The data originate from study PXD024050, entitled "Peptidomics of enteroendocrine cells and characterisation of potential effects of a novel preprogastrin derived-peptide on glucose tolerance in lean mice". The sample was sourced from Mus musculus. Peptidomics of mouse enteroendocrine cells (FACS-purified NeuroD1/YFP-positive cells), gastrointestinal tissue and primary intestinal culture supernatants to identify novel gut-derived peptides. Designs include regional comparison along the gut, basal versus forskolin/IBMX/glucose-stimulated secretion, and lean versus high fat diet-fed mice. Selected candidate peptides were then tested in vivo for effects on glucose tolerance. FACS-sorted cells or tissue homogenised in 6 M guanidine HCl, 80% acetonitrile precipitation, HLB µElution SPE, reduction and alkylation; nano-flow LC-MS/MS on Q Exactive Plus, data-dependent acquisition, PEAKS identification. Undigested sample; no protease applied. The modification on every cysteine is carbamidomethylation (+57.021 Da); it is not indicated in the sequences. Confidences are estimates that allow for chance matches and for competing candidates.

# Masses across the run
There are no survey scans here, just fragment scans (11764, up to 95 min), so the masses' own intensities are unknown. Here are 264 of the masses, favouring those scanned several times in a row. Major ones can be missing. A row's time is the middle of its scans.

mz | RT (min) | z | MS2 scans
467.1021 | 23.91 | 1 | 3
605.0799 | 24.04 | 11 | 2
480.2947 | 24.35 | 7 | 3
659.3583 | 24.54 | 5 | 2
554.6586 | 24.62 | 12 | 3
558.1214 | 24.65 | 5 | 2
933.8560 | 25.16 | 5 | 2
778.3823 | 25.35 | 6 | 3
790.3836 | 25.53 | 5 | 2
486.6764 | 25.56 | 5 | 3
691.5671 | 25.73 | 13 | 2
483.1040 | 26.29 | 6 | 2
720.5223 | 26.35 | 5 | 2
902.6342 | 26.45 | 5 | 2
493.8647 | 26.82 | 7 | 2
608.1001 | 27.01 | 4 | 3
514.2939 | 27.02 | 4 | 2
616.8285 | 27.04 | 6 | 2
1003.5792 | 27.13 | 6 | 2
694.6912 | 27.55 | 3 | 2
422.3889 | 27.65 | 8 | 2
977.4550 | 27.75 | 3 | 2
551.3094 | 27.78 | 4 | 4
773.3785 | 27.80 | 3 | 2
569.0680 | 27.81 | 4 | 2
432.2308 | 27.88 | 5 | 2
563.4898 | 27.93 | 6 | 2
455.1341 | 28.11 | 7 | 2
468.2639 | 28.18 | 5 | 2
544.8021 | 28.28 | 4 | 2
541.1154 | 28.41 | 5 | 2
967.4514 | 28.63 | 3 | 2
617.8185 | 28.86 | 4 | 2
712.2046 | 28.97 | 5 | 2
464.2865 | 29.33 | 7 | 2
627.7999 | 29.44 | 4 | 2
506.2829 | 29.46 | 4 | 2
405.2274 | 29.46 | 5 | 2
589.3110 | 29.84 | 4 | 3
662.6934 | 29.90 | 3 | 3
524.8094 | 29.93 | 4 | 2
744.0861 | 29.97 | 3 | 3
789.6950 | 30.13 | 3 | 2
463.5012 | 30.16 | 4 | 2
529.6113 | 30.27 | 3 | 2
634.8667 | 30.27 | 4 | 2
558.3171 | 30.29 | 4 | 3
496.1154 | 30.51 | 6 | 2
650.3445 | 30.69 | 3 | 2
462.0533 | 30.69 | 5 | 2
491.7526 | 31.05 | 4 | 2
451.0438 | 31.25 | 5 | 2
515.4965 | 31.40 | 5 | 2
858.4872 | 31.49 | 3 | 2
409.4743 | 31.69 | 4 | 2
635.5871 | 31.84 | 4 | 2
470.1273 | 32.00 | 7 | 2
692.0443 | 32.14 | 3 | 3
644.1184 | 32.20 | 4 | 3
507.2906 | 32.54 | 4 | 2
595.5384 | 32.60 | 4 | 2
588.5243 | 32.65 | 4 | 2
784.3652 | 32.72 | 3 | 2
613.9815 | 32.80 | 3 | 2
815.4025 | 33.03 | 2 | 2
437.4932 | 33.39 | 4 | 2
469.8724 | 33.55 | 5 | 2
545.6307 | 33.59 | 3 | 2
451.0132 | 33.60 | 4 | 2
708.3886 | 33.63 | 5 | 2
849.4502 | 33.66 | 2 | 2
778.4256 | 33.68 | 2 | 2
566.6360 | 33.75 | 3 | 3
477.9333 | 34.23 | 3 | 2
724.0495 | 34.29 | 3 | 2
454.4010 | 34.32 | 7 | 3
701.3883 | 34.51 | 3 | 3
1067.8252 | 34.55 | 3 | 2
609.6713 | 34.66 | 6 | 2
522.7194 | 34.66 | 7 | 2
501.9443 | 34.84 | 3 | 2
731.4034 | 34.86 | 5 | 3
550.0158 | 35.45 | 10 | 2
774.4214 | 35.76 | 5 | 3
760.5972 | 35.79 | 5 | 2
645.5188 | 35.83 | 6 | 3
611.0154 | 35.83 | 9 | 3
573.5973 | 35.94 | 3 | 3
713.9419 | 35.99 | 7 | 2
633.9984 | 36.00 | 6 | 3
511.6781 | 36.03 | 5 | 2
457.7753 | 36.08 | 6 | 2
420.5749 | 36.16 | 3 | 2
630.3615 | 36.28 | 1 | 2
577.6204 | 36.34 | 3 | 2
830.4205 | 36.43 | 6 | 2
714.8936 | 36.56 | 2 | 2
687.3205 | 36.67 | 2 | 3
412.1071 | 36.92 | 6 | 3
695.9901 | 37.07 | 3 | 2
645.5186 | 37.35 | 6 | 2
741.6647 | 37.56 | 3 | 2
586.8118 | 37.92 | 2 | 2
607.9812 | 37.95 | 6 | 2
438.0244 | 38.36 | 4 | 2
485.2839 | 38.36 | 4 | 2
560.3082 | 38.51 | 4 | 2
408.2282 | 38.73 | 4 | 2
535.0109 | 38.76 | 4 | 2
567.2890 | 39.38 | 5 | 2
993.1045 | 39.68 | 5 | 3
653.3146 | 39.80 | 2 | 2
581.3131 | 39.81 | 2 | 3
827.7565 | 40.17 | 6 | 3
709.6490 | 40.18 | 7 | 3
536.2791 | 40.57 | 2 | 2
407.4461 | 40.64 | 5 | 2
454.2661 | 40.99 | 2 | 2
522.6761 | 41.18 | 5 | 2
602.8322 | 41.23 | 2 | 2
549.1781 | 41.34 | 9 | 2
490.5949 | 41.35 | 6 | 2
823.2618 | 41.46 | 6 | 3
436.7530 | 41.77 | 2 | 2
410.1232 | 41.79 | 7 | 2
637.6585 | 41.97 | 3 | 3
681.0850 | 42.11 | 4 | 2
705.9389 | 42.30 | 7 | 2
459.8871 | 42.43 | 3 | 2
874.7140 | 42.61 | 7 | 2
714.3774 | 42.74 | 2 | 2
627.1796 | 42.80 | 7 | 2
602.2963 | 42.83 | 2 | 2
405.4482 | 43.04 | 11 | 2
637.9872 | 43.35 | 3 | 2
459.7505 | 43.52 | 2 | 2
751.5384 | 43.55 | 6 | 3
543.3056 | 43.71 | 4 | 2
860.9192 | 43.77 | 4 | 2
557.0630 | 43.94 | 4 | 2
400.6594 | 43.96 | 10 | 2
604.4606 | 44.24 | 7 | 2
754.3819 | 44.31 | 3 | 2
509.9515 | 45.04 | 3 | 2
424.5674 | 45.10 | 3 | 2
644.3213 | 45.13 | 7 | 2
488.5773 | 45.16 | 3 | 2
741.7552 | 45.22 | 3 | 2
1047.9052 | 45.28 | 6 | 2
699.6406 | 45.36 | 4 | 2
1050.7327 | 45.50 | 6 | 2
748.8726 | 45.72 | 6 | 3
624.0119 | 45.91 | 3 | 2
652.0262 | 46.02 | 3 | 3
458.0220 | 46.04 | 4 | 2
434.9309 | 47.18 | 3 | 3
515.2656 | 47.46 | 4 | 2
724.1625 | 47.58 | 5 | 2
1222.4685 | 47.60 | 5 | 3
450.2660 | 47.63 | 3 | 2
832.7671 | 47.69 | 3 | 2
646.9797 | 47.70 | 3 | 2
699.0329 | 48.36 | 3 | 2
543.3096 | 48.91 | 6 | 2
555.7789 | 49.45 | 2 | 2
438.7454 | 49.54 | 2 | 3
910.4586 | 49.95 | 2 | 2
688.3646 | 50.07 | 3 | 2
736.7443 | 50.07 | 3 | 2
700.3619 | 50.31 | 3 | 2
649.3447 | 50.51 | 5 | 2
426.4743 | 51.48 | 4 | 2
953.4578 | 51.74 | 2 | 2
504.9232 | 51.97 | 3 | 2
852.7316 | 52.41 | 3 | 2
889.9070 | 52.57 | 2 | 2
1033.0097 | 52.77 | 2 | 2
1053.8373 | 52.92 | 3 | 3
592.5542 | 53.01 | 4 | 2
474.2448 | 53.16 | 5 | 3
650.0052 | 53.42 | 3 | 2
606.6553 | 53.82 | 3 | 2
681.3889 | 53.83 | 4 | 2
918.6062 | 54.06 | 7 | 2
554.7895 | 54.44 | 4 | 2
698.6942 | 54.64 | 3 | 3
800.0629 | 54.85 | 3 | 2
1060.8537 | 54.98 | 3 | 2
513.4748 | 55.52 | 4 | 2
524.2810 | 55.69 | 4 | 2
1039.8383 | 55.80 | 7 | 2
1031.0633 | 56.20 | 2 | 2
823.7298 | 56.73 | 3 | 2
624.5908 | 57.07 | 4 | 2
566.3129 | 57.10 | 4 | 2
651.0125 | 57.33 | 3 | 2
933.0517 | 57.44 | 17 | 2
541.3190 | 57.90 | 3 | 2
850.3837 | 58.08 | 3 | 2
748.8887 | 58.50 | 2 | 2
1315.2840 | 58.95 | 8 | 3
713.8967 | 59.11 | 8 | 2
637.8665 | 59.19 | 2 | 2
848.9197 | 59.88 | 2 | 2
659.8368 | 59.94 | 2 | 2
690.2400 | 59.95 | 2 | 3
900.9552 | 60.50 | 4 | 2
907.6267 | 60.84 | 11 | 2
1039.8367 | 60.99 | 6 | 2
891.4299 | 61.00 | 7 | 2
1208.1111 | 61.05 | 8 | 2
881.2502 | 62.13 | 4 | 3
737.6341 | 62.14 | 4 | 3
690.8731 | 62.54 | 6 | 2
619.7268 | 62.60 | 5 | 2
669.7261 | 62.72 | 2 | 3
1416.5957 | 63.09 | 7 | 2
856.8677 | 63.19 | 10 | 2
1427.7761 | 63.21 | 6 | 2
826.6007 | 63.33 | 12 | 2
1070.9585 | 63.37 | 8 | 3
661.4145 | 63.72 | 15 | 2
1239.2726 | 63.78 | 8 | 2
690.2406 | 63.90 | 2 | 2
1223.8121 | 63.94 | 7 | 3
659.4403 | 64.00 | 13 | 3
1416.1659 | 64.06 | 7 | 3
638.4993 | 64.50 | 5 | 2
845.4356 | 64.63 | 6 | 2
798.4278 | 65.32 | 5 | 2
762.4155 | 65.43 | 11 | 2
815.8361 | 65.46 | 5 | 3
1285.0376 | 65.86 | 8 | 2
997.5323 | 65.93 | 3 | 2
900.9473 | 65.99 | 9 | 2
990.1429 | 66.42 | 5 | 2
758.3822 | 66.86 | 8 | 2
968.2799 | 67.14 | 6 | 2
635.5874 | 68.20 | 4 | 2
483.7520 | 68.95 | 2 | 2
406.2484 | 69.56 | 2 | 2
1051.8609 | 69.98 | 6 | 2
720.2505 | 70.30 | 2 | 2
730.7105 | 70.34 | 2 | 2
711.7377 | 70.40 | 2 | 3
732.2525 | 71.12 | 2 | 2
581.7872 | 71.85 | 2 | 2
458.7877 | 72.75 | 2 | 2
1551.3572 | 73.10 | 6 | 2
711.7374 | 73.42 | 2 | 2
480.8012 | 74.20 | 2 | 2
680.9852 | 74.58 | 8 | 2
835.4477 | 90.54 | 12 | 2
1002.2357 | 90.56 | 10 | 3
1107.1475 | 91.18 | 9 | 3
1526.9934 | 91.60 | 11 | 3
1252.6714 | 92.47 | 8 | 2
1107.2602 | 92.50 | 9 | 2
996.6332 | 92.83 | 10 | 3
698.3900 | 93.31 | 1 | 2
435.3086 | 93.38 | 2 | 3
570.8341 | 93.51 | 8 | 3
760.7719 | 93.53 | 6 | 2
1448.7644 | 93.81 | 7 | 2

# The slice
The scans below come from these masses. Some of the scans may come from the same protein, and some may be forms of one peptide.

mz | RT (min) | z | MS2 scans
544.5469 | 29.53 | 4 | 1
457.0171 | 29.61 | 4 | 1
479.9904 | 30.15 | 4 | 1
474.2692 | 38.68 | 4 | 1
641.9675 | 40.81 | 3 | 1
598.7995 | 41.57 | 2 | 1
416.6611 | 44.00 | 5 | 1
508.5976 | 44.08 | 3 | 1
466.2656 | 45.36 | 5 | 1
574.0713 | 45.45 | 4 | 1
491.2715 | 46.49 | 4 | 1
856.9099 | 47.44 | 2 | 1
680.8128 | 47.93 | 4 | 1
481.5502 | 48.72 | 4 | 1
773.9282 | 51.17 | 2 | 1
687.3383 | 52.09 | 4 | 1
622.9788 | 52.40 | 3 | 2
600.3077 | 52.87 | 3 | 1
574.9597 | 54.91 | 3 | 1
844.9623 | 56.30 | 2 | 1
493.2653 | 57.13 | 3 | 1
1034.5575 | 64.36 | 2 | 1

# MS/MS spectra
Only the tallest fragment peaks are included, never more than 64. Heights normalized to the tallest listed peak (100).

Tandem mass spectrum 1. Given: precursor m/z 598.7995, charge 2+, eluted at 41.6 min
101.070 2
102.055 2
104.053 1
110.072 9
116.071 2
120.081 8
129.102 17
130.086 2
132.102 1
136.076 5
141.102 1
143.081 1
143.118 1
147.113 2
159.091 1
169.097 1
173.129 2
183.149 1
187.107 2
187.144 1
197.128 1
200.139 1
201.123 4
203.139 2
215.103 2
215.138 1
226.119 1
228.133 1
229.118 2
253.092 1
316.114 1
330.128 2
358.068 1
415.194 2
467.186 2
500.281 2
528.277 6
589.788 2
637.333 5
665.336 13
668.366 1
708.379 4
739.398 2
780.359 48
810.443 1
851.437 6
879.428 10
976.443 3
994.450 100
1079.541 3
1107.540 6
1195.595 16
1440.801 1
Assigned peaks: y2 203.139, b2 169.097, b3 226.119, b9 780.359, b10 879.428, b11 994.450, b12 1107.540, b11-18 976.443, a2 141.102, a10 851.437, a12 1079.541, p-18^2 589.788, internal VD-28 187.107, internal QV-28 200.139, internal DL-28 201.123, internal VD 215.103, internal QV 228.133, internal DL 229.118, imm. Q 101.070
Best match: PAGPGGSQQVDLA (very strong, 99%)

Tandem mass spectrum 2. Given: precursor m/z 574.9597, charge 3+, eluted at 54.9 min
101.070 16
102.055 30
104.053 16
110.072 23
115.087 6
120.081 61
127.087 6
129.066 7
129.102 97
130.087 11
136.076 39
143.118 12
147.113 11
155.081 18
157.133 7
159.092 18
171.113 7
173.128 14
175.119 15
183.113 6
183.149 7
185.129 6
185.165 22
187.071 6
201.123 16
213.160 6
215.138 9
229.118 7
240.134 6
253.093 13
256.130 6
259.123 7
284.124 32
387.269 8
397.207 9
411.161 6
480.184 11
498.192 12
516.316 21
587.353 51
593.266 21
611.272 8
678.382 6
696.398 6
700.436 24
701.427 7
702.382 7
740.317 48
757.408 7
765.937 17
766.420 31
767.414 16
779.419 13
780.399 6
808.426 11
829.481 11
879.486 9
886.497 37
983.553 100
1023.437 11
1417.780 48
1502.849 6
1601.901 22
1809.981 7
Assigned peaks: y1 175.119, y3 387.269, y4 516.316, y5 587.353, y6 700.436, y7 829.481, y8 886.497, y9 983.553, b2 253.093, b4 411.161, b5 498.192, b6 611.272, b7 740.317, b10 1023.437, b5-18 480.184, b6-18 593.266, internal EPG 284.124, internal LEPG 397.207, imm. E 102.055, imm. H 110.072
Best match: DHSASLEPGELAELVR (very strong, 99%)

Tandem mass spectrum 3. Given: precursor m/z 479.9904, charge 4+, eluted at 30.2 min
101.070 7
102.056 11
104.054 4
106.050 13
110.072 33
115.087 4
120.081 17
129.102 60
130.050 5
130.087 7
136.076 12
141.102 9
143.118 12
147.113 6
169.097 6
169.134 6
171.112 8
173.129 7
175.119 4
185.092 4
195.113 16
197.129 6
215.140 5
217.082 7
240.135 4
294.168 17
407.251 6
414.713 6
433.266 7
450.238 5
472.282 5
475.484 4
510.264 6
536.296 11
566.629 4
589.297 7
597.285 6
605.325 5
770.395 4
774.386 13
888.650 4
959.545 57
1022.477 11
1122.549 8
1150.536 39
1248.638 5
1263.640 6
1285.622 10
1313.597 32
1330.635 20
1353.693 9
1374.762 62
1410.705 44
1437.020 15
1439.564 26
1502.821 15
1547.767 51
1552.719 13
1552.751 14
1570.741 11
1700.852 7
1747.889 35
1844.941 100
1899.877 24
Assigned peaks: y1 106.050, b2 294.168, b3 407.251, b4 536.296, b6 770.395, b8 1022.477, b9 1150.536, b10 1313.597, b12 1570.741, y2-17 217.082, b12-18 1552.719, a9 1122.549, p-18^4 475.484, imm. Q 101.070, imm. E 102.056, imm. H 110.072, imm. F 120.081, imm. Y 136.076
Best match: RHLEFSHDQYKELQS (strong, 90%)

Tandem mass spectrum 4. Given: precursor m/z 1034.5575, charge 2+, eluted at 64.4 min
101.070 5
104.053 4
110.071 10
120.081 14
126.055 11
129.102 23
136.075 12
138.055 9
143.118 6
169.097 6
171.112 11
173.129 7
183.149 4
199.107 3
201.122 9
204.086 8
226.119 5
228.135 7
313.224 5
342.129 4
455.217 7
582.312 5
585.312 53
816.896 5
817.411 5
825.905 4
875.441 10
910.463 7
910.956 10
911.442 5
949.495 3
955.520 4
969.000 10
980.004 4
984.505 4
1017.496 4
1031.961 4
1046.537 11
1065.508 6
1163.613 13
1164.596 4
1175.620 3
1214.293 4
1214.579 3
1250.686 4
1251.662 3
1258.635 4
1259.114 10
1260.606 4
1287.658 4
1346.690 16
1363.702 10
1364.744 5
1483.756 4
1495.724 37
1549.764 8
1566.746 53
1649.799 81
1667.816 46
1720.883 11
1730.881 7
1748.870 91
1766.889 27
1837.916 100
Assigned peaks: y15 1483.756, b4 585.312, b10 1163.613, b10^2 582.312, b13 1495.724, b14 1566.746, b15 1667.816, b16 1766.889, b17 1837.916, b18^2 969.000, b9-18 1046.537, b12-18 1346.690, b14-17 1549.764, b15-18 1649.799, b15-17^2 825.905, b16-18 1748.870, b16-17^2 875.441, b17-18^2 910.463, b17-17^2 910.956, internal VA-28 143.118, internal VA 171.112, internal TV-28 173.129, internal TV 201.122, imm. M 104.053
Best match: LRWEPPPSTVSNMATVAVL (strong, 90%)

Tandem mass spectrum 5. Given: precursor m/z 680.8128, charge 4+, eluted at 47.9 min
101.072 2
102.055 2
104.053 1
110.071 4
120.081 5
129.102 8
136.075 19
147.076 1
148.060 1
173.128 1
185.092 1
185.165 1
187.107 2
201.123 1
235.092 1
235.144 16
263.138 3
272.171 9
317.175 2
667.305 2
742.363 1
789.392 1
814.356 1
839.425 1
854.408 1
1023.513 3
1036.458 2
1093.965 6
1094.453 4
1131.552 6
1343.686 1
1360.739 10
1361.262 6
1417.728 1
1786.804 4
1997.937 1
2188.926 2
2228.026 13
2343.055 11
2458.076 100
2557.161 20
Assigned peaks: y2 272.171, y9 1131.552, y11^2 667.305, y16 1997.937, y18 2228.026, y19 2343.055, y20 2458.076, y21 2557.161, b2 263.138, a2 235.144, imm. E 102.055, imm. F 120.081, imm. Y 136.075
Best match: YVDDTEFVRFDSDAENPRYEPR (strong, 90%)

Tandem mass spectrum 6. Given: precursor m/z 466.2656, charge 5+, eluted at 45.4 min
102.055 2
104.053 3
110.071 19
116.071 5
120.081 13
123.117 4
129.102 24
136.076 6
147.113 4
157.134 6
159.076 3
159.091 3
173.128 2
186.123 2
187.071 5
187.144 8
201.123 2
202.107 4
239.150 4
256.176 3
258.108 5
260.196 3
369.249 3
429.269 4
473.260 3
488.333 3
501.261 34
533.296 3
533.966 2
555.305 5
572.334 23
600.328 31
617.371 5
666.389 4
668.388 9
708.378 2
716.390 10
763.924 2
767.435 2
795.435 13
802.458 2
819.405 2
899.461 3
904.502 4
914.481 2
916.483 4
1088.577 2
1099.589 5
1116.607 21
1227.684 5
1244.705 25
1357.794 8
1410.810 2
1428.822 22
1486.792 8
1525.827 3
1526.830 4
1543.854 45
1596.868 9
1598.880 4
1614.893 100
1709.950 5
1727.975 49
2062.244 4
Assigned peaks: y1 147.113, y4 488.333, y5 617.371, y7 802.458, y8 916.483, y10 1116.607, y11 1244.705, y12 1357.794, y13 1428.822, y14 1543.854, y15 1614.893, y16 1727.975, b2 256.176, b4 501.261, b5 600.328, y1-18 129.102, y2-18 186.123, y10-17 1099.589, y11-17 1227.684, y13-18 1410.810, y14-17 1526.830, y14-17^2 763.924, y15-18 1596.868, y16-18 1709.950, b2-17 239.150, b2-17^2 120.081, b10-18^2 533.296, a5 572.334, internal AD-28 159.076, internal SI-28 173.128, internal AD 187.071, internal SI 201.123, internal ADA 258.108, imm. E 102.055, imm. M 104.053
Best match: VRMNVLADALKSINNAEKRGK (very strong, 99%)

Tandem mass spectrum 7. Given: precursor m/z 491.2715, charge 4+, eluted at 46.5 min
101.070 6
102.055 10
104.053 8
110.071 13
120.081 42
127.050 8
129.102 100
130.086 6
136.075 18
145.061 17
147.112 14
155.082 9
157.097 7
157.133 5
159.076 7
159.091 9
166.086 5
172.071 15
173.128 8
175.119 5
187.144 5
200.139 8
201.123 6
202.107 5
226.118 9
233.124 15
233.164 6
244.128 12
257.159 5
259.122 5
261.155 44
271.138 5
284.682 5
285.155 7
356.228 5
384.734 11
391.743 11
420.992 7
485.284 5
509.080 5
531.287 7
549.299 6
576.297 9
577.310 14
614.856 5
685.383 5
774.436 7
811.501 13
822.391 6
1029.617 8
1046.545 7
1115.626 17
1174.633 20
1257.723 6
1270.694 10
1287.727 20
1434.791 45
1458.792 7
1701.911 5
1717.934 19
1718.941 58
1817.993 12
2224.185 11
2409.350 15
Assigned peaks: y1 147.112, y2 261.155, y5 576.297, y9 1046.545, y10 1174.633, y11 1287.727, y12 1434.791, y13^2 774.436, y15 1718.941, y16 1817.993, b2 145.061, b3 244.128, b16 1701.911, y1-18 129.102, y1-17 130.086, y11-17 1270.694, b2-18 127.050, b3-18 226.118, internal GV 157.097, internal GN 172.071, internal SI-28 173.128, internal SI 201.123, internal VGN 271.138, internal GNI 285.155, internal IKN 356.228, imm. F 120.081
Best match: SGVGNIFIKNLDKSIDNK (very strong, 99%)

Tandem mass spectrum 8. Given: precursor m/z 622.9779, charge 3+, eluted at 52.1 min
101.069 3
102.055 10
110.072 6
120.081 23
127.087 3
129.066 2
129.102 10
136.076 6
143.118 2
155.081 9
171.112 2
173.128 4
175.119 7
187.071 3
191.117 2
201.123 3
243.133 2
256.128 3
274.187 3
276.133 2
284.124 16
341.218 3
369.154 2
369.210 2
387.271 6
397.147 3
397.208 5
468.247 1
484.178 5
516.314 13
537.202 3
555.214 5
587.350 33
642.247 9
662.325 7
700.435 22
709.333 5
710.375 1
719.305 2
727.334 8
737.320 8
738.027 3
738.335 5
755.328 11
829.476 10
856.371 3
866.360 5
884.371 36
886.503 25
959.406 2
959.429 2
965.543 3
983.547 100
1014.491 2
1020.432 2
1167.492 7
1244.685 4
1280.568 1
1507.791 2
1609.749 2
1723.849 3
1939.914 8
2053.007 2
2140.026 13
Compared with scan 2, this peptide measures about 144.05 Da heavier. The peaks in common include that scan's y1, y3, y4, y5, y6, y7, y8 and y9. Shifted by that mass: that scan's b2 to 397.147 (b4 here), b4 to 555.214 (b6 here), b5 to 642.247 (b7 here), b6 to 755.328 (b8 here), b7 to 884.371 (b9 here).
Assigned peaks: y1 175.119, y2 274.187, y3 387.271, y4 516.314, y5 587.350, y6 700.435, y7 829.476, y8 886.503, y9 983.547, b4 397.147, b5 484.178, b6 555.214, b7 642.247, b8 755.328, b9 884.371, b12 1167.492, b13 1280.568, y9-18 965.543, b6-18 537.202, b8-18 737.320, b9-18 866.360, b11-18 1020.432, a4 369.154, a8 727.334, internal PG-28 127.087, internal PG 155.081, internal SL-28 173.128, internal GE 187.071, internal SL 201.123, internal LE 243.133, internal EPG 284.124, internal LEPG 397.208, internal PGELA 468.247, imm. E 102.055, imm. H 110.072
Best match: GSDHSASLEPGELAELVR (very strong, 99%)

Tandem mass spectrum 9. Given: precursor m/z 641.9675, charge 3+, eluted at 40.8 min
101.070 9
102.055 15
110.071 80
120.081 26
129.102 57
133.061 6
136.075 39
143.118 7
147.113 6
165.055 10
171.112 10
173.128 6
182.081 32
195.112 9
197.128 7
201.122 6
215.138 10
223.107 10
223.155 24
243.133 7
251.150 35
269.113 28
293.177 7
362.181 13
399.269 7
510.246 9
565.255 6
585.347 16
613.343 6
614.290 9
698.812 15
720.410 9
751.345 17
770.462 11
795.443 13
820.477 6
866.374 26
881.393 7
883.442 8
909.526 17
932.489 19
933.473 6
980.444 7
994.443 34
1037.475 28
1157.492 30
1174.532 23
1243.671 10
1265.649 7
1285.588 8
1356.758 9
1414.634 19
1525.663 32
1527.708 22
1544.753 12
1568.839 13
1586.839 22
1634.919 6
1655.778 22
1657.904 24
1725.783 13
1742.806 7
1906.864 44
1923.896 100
Assigned peaks: y1 182.081, y2 269.113, y4 510.246, b2 251.150, b5 614.290, b6 751.345, b7 866.374, b8 994.443, b9 1157.492, b10 1285.588, b11 1414.634, b12 1527.708, b13 1655.778, b14 1742.806, b3-18 362.181, b11-18^2 698.812, b14-17 1725.783, a2 223.155, internal LE-28 215.138, internal LE 243.133, imm. Q 101.070, imm. E 102.055, imm. H 110.071, imm. F 120.081, imm. Y 136.075
Best match: HLEFSHDQYKELQSY (very strong, 99%)

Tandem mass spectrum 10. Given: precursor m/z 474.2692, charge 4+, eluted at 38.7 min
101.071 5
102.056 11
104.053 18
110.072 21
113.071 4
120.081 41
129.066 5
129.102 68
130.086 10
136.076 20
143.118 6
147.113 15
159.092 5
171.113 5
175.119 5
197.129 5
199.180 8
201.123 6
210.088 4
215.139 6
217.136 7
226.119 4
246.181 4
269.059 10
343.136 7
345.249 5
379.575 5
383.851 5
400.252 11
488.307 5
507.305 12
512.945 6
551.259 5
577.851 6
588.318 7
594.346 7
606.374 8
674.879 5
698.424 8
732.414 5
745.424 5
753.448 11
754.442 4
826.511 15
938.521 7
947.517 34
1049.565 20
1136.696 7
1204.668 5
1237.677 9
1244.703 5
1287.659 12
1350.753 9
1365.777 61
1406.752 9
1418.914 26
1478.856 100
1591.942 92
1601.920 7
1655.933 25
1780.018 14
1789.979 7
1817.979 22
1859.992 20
Assigned peaks: y1 147.113, y4 507.305, y5 606.374, y6 753.448, y9 1136.696, y9^3 379.575, y11 1365.777, y12 1478.856, y13 1591.942, y15 1780.018, y1-18 129.102, y1-17 130.086, y11-17^2 674.879, imm. M 104.053, imm. F 120.081
Best match: NGMLLNDRKVFVGRFK (very strong, 99%)

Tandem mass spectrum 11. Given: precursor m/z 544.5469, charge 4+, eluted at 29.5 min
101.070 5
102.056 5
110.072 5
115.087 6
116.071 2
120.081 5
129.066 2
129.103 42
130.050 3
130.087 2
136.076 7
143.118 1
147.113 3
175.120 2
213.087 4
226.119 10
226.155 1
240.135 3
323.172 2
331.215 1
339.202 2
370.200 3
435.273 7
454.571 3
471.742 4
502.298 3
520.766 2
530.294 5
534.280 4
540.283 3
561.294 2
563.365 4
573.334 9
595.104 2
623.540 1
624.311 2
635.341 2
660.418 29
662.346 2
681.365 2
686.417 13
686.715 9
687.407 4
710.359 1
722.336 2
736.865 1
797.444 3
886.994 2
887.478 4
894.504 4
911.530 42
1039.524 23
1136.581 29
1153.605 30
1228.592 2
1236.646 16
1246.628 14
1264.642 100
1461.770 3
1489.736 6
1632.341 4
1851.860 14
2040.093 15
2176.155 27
Assigned peaks: y1 147.113, y5 502.298, y6 573.334, y7 686.417, y9 911.530, b1 130.050, b8^2 471.742, b9 1039.524, b10 1136.581, b11 1264.642, b12^3 454.571, b13 1489.736, y1-18 129.103, y1-17 130.087, y8-17 797.444, y9-17 894.504, b11-18 1246.628, b11-17^2 624.311, b13-17^2 736.865, a1 102.056, a11 1236.646, p-17^4 540.283, internal GA 129.066, internal PQ 226.119, internal PPQ 323.172, internal PQL 339.202, imm. Q 101.070
Best match: (ac)-SGGRRKEEPPQPQLANGALK (very strong, 99%)

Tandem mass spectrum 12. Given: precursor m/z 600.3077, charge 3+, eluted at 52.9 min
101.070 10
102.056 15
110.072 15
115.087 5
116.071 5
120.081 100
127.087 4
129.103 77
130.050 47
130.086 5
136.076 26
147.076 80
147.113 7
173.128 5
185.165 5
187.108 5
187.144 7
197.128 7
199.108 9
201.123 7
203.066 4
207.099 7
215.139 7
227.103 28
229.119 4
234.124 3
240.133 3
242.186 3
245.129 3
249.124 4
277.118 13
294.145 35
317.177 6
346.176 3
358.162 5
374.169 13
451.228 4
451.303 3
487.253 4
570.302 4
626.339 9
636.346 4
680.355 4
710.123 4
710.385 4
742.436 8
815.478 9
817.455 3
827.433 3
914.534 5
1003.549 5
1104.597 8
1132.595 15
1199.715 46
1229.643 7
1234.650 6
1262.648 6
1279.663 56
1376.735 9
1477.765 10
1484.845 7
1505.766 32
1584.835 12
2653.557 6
Assigned peaks: y1 147.076, y2 294.145, b2 242.186, b7 742.436, b9 1003.549, b10 1132.595, b11 1279.663, b12 1376.735, b13 1505.766, y1-17 130.050, y2-17 277.118, b6-17 626.339, b11-17 1262.648, b12-17^2 680.355, a10 1104.597, a13 1477.765, internal LT-28 187.144, internal LT-18 197.128, internal PE-28 199.108, internal LT 215.139, internal PE 227.103, internal FP 245.129, internal EFP 374.169, imm. Q 101.070, imm. E 102.056, imm. F 120.081
Best match: KLTGKDVNFEFPEFQ (very strong, 99%)

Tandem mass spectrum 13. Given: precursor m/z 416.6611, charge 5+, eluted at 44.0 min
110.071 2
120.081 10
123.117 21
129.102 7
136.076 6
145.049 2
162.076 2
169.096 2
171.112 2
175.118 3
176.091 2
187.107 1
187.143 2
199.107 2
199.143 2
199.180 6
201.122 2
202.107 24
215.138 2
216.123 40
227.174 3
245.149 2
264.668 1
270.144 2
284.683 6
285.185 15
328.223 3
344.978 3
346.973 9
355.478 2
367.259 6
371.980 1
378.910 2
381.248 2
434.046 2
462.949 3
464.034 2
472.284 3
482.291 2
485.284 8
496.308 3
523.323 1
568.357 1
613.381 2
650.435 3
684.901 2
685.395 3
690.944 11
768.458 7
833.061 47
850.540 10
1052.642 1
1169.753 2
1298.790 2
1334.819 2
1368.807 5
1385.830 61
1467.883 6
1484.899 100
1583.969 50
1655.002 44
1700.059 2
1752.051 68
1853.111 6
Assigned peaks: y1 175.118, y10 1169.753, y11 1298.790, y12 1385.830, y13 1484.899, y14 1583.969, y15 1655.002, y16 1752.051, y17 1853.111, b2 227.174, b3 328.223, b5 496.308, y5-18 485.284, y12-17 1368.807, y12-17^2 684.901, y13-17 1467.883, a2 199.180, internal PA 169.096, internal AV 171.112, internal VS 187.107, internal IT-28 187.143, internal TP 199.107, internal VV 199.143, internal SL 201.122, internal IT 215.138, internal TPA 270.144
Best match: LITPAVVSERLKIRGSLAR (very strong, 99%)

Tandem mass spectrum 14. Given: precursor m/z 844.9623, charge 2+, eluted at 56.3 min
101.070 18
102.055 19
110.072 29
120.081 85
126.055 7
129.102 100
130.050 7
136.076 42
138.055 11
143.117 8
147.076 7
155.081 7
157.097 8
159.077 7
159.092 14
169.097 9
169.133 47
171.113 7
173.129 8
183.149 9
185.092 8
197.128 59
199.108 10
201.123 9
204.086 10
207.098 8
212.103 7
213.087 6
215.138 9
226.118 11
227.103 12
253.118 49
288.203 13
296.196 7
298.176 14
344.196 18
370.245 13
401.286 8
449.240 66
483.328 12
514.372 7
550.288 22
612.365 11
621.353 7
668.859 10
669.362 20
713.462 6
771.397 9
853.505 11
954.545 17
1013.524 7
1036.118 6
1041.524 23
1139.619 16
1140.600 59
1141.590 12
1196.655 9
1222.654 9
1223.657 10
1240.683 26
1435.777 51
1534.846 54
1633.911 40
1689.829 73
Assigned peaks: y2 253.118, y4 449.240, y5 550.288, b4 370.245, b5 483.328, b6 612.365, b8 853.505, b9 954.545, b12 1240.683, b13^2 669.362, b12-17 1223.657, internal TPV 298.176, internal PVF 344.196, imm. Q 101.070, imm. E 102.055, imm. F 120.081
Best match: AAKVLEQLTGQTPVFS (very strong, 99%)

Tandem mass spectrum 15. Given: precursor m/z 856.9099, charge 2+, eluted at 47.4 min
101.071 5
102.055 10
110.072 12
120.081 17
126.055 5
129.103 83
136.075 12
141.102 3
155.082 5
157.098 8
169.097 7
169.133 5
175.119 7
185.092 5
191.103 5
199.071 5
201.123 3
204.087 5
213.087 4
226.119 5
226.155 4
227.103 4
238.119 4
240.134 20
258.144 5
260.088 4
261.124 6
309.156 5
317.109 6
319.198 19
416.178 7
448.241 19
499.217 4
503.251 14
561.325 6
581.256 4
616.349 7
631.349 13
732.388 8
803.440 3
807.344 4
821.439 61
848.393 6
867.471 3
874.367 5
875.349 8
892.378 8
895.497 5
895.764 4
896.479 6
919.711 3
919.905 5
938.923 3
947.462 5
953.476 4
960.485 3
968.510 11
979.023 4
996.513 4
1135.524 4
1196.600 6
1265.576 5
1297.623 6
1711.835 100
Assigned peaks: y2 191.103, y3 319.198, y4 448.241, y5 561.325, y7 821.439, y8 968.510, y10 1196.600, b2 157.098, b5 416.178, b9 892.378, b12 1265.576, b3-18 226.119, b6-18 499.217, b9-18 874.367, b9-17 875.349, a2 129.103, p-17^2 848.393, internal EK-18 240.134, internal EK 258.144, internal SGD 260.088, internal PY 261.124, internal GSGD 317.109, internal PYLE 503.251, internal PYLEK 631.349, imm. E 102.055, imm. F 120.081, imm. Y 136.075
Best match: VGSGDTNNFPYLEKTA (very strong, 99%)

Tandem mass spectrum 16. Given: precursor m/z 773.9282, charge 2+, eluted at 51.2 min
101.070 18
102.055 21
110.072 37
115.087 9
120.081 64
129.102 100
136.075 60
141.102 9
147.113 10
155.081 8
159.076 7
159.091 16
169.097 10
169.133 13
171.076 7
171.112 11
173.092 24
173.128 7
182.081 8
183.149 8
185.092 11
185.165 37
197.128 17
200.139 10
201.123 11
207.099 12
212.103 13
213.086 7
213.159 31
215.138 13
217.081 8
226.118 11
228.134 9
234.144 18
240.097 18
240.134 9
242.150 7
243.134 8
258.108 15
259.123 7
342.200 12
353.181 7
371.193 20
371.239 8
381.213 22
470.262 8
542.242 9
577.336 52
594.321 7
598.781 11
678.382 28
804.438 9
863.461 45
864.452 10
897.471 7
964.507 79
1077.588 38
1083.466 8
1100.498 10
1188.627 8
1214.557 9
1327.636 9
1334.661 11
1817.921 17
Assigned peaks: y1 147.113, y2 234.144, y3 381.213, y5 577.336, y6 678.382, y8 863.461, y9 964.507, y10 1077.588, b2 213.159, b3 342.200, b4 470.262, y1-18 129.102, y11-17 1188.627, y11-18^2 594.321, a2 185.165, internal LEQ-18 353.181, internal LEQ 371.193, imm. Q 101.070, imm. E 102.055, imm. F 120.081
Best match: VLEQLTGQTPVFSK (very strong, 99%)

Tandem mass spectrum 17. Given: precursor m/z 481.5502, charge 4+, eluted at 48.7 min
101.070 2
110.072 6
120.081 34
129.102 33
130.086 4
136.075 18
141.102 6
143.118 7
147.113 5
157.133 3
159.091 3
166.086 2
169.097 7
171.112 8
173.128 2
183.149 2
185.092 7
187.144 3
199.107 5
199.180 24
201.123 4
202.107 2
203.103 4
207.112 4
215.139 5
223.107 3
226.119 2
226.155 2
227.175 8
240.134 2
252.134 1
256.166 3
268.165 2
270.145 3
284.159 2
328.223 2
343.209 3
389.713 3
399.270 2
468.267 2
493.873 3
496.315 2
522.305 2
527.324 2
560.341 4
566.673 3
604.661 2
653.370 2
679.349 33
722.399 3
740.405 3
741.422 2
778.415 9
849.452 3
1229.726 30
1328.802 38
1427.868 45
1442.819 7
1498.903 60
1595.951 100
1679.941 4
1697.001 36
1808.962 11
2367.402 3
Relative to scan 13, the neutral mass is about 156.10 Da lighter. Shared peaks include that scan's b2, b3 and b5. Shifted by that mass: that scan's y12 to 1229.726 (y11 here), y13 to 1328.802 (y12 here), y14 to 1427.868 (y13 here), y15 to 1498.903 (y14 here), y16 to 1595.951 (y15 here).
Assigned peaks: y11 1229.726, y12 1328.802, y13 1427.868, y14 1498.903, y15 1595.951, y16 1697.001, b2 227.175, b3 328.223, b5 496.315, a2 199.180, internal PA-28 141.102, internal AV-28 143.118, internal PA 169.097, internal AV 171.112, internal SL-28 173.128, internal IT-28 187.144, internal TP 199.107, internal SL 201.123, internal IT 215.139, internal TPA-18 252.134, internal PAV 268.165, internal TPA 270.145
Best match: LITPAVVSERLKIRGSLA (strong, 90%)

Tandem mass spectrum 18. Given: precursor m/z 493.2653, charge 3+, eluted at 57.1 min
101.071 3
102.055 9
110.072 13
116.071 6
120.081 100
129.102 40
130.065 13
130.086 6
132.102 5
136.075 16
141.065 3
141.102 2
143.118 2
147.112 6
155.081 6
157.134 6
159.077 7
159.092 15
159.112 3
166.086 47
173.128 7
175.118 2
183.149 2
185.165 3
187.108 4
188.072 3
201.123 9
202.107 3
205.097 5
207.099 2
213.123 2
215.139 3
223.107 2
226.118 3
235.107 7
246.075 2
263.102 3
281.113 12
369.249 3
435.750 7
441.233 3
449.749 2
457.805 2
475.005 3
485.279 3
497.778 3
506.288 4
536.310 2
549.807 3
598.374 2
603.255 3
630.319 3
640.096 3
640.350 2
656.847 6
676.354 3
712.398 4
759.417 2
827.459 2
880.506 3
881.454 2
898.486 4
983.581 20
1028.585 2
Assigned peaks: y1 166.086, y2 281.113, b4 485.279, b5 598.374, b6 712.398, b7 898.486, b7^2 449.749, b8^2 506.288, b9^2 549.807, b11^2 656.847, y2-18 263.102, b7-17 881.454, b7-17^2 441.233, b8-17^2 497.778, a1 102.055, internal SV-28 159.112, internal LS-28 173.128, internal SV 187.108, internal LS 201.123, imm. F 120.081, imm. W 159.092
Best match: ERAKLNWLSVDF (very strong, 99%)

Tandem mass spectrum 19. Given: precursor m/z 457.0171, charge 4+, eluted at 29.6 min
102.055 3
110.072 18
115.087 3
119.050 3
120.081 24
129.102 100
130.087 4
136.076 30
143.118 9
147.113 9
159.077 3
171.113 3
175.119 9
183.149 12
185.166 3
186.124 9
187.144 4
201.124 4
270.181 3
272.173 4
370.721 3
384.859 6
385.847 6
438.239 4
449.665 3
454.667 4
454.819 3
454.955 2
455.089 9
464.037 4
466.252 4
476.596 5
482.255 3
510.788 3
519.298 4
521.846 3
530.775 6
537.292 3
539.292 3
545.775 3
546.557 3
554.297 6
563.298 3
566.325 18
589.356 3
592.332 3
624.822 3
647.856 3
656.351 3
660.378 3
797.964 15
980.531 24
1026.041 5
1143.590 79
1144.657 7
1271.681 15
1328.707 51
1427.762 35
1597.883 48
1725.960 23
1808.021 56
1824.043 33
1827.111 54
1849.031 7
Assigned peaks: y1 175.119, y9 980.531, y10 1143.590, y11 1271.681, y12 1328.707, y13 1427.762, y13^3 476.596, y15 1597.883, y16^3 566.325, y9-17^2 482.255, y10-18^2 563.298, y12-17^2 656.351, internal VGI 270.181, imm. Y 136.076
Best match: KVGIVGKYGTRYGASLR (very strong, 99%)

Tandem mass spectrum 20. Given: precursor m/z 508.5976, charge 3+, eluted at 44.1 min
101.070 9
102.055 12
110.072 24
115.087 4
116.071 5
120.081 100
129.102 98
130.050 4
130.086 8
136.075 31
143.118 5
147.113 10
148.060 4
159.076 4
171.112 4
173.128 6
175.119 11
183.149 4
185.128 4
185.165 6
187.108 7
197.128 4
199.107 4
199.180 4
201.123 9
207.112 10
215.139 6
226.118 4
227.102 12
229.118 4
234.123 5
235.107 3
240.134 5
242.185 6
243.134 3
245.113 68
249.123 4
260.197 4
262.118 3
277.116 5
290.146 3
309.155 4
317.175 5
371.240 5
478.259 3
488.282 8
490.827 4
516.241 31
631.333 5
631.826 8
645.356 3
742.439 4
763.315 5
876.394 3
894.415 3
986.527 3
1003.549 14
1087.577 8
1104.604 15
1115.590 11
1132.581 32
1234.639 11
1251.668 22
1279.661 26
Relative to scan 12, this peptide measures about 275.13 Da lighter. Recurring here: that scan's b2, b7, b9, b10 and b11.
Assigned peaks: y1 148.060, y2 245.113, b2 242.185, b7 742.439, b9 1003.549, b10 1132.581, b11 1279.661, y1-18 130.050, y2-18 227.102, b9-17 986.527, b10-17 1115.590, b11-18^2 631.333, b11-17^2 631.826, a10 1104.604, a11 1251.668, imm. E 102.055, imm. F 120.081
Best match: KLTGKDVNFEFPE (very strong, 99%)

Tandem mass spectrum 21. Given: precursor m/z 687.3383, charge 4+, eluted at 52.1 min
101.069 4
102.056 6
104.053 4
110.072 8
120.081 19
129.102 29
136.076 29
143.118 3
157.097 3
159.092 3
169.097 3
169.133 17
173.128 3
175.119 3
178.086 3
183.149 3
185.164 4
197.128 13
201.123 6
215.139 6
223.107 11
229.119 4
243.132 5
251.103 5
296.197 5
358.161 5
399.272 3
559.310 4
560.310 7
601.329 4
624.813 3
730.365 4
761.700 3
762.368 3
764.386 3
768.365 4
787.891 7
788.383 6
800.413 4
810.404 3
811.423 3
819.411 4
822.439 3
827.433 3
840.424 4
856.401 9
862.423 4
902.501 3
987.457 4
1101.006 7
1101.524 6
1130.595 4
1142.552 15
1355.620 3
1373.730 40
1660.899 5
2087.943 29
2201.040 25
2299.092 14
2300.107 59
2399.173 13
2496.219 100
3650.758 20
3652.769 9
Assigned peaks: y1 175.119, y5 601.329, y7 819.411, y14^2 787.891, y15^2 856.401, y18 2087.943, y19 2201.040, y19^2 1101.006, y20 2300.107, y21 2399.173, y21^3 800.413, y22 2496.219, y22^4 624.813, b2 251.103, a2 223.107, internal PV-28 169.133, internal SL-28 173.128, internal PV 197.128, internal SL 201.123, internal ID 229.119, internal PVV 296.197, imm. E 102.056, imm. M 104.053, imm. H 110.072, imm. F 120.081, imm. Y 136.076
Best match: YSPVVIDNFHNAIRGEDSMPESLR (strong, 90%)

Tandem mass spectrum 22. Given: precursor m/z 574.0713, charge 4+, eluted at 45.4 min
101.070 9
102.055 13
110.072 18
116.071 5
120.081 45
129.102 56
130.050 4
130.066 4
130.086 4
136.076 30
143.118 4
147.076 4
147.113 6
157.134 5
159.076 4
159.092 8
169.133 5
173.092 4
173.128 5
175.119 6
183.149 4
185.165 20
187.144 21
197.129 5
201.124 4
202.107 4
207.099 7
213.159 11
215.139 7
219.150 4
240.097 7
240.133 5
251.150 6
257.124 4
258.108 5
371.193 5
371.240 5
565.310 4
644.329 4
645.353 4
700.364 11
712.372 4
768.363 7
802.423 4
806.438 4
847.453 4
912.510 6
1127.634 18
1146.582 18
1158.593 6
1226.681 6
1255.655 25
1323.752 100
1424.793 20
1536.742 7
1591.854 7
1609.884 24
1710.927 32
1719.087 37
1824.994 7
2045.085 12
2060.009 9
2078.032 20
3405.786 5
Against scan 16, the neutral mass is about 746.41 Da heavier. Shared peaks include that scan's b2. Shifted by that mass: that scan's y3 to 1127.634 (y9 here), y5 to 1323.752 (y11 here), y6 to 1424.793 (y12 here), y8 to 1609.884 (y14 here), y9 to 1710.927 (y15 here).
Assigned peaks: y1 175.119, y9 1127.634, y11 1323.752, y12 1424.793, y14 1609.884, y15 1710.927, y16^2 912.510, b2 213.159, y14-18 1591.854, y15-17^2 847.453, a2 185.165, internal TG 159.076, internal PV-28 169.133, internal TV-28 173.128, internal LT-28 187.144, internal PV 197.129, internal TV 201.124, internal LT 215.139, internal EQ-18 240.097, internal EQ 258.108, internal LEQ 371.193, imm. Q 101.070, imm. E 102.055, imm. F 120.081, imm. Y 136.076
Best match: VLEQLTGQTPVFSKARYTVR (strong, 90%)

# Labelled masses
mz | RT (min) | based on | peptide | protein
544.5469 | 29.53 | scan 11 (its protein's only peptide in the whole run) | (ac)-SGGRRKEEPPQPQLANGALK | Rab5if (rests on one peptide)
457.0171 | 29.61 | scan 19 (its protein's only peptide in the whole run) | KVGIVGKYGTRYGASLR | Rpl37a (rests on one peptide)
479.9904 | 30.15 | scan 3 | RHLEFSHDQYKELQS | Nans
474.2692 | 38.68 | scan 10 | NGMLLNDRKVFVGRFK | Pabpc1
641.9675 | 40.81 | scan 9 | HLEFSHDQYKELQSY | Nans
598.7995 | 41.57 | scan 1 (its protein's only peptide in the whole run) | PAGPGGSQQVDLA | Adrm1 (rests on one peptide)
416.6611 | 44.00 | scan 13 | LITPAVVSERLKIRGSLAR | Rps25
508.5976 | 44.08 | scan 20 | KLTGKDVNFEFPE | Rps7
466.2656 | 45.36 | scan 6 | VRMNVLADALKSINNAEKRGK | Rps15a
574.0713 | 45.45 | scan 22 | VLEQLTGQTPVFSKARYTVR | Rpl11
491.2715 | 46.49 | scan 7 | SGVGNIFIKNLDKSIDNK | Pabpc1
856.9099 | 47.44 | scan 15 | VGSGDTNNFPYLEKTA | Nans
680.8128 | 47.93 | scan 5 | YVDDTEFVRFDSDAENPRYEPR | H2-K1
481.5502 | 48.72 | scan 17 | LITPAVVSERLKIRGSLA | Rps25
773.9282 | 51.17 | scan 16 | VLEQLTGQTPVFSK | Rpl11
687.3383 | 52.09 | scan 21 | YSPVVIDNFHNAIRGEDSMPESLR | Gale
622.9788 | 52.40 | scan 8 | GSDHSASLEPGELAELVR | Nans
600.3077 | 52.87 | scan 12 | KLTGKDVNFEFPEFQ | Rps7
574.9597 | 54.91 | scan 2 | DHSASLEPGELAELVR | Nans
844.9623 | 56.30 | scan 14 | AAKVLEQLTGQTPVFS | Rpl11
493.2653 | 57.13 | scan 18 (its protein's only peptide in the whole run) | ERAKLNWLSVDF | Ptges3 (rests on one peptide)
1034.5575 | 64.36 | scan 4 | LRWEPPPSTVSNMATVAVL | H2-K1

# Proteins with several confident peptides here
- Scans 2, 3, 8, 9 and 15: 5 peptides of N-acetylneuraminate-9-phosphate synthase (Nans, Q99J77). These scans cover residues 86-101, 132-147 and 247-264 of its 359 residues.
- Scans 4 and 5: 2 peptides of H-2 class I histocompatibility antigen, K-B alpha chain (H2-K1, P01901). These scans cover residues 48-69 and 293-311 of its 369 residues.
- Scans 7 and 10: 2 peptides of Polyadenylate-binding protein 1 (Pabpc1, P29341). These scans cover residues 96-113 and 159-174 of its 636 residues.
- Scans 12 and 20: 2 peptides of Small ribosomal subunit protein eS7 (Rps7, P62082). These scans cover residues 179-193 of its 194 residues.
- Scans 13 and 17: 2 peptides of Small ribosomal subunit protein eS25 (Rps25, P62852). These scans cover residues 67-85 of its 125 residues.
- Scans 14, 16 and 22: 3 peptides of Large ribosomal subunit protein uL5 (Rpl11, Q9CXW4). These scans cover residues 36-58 of its 178 residues.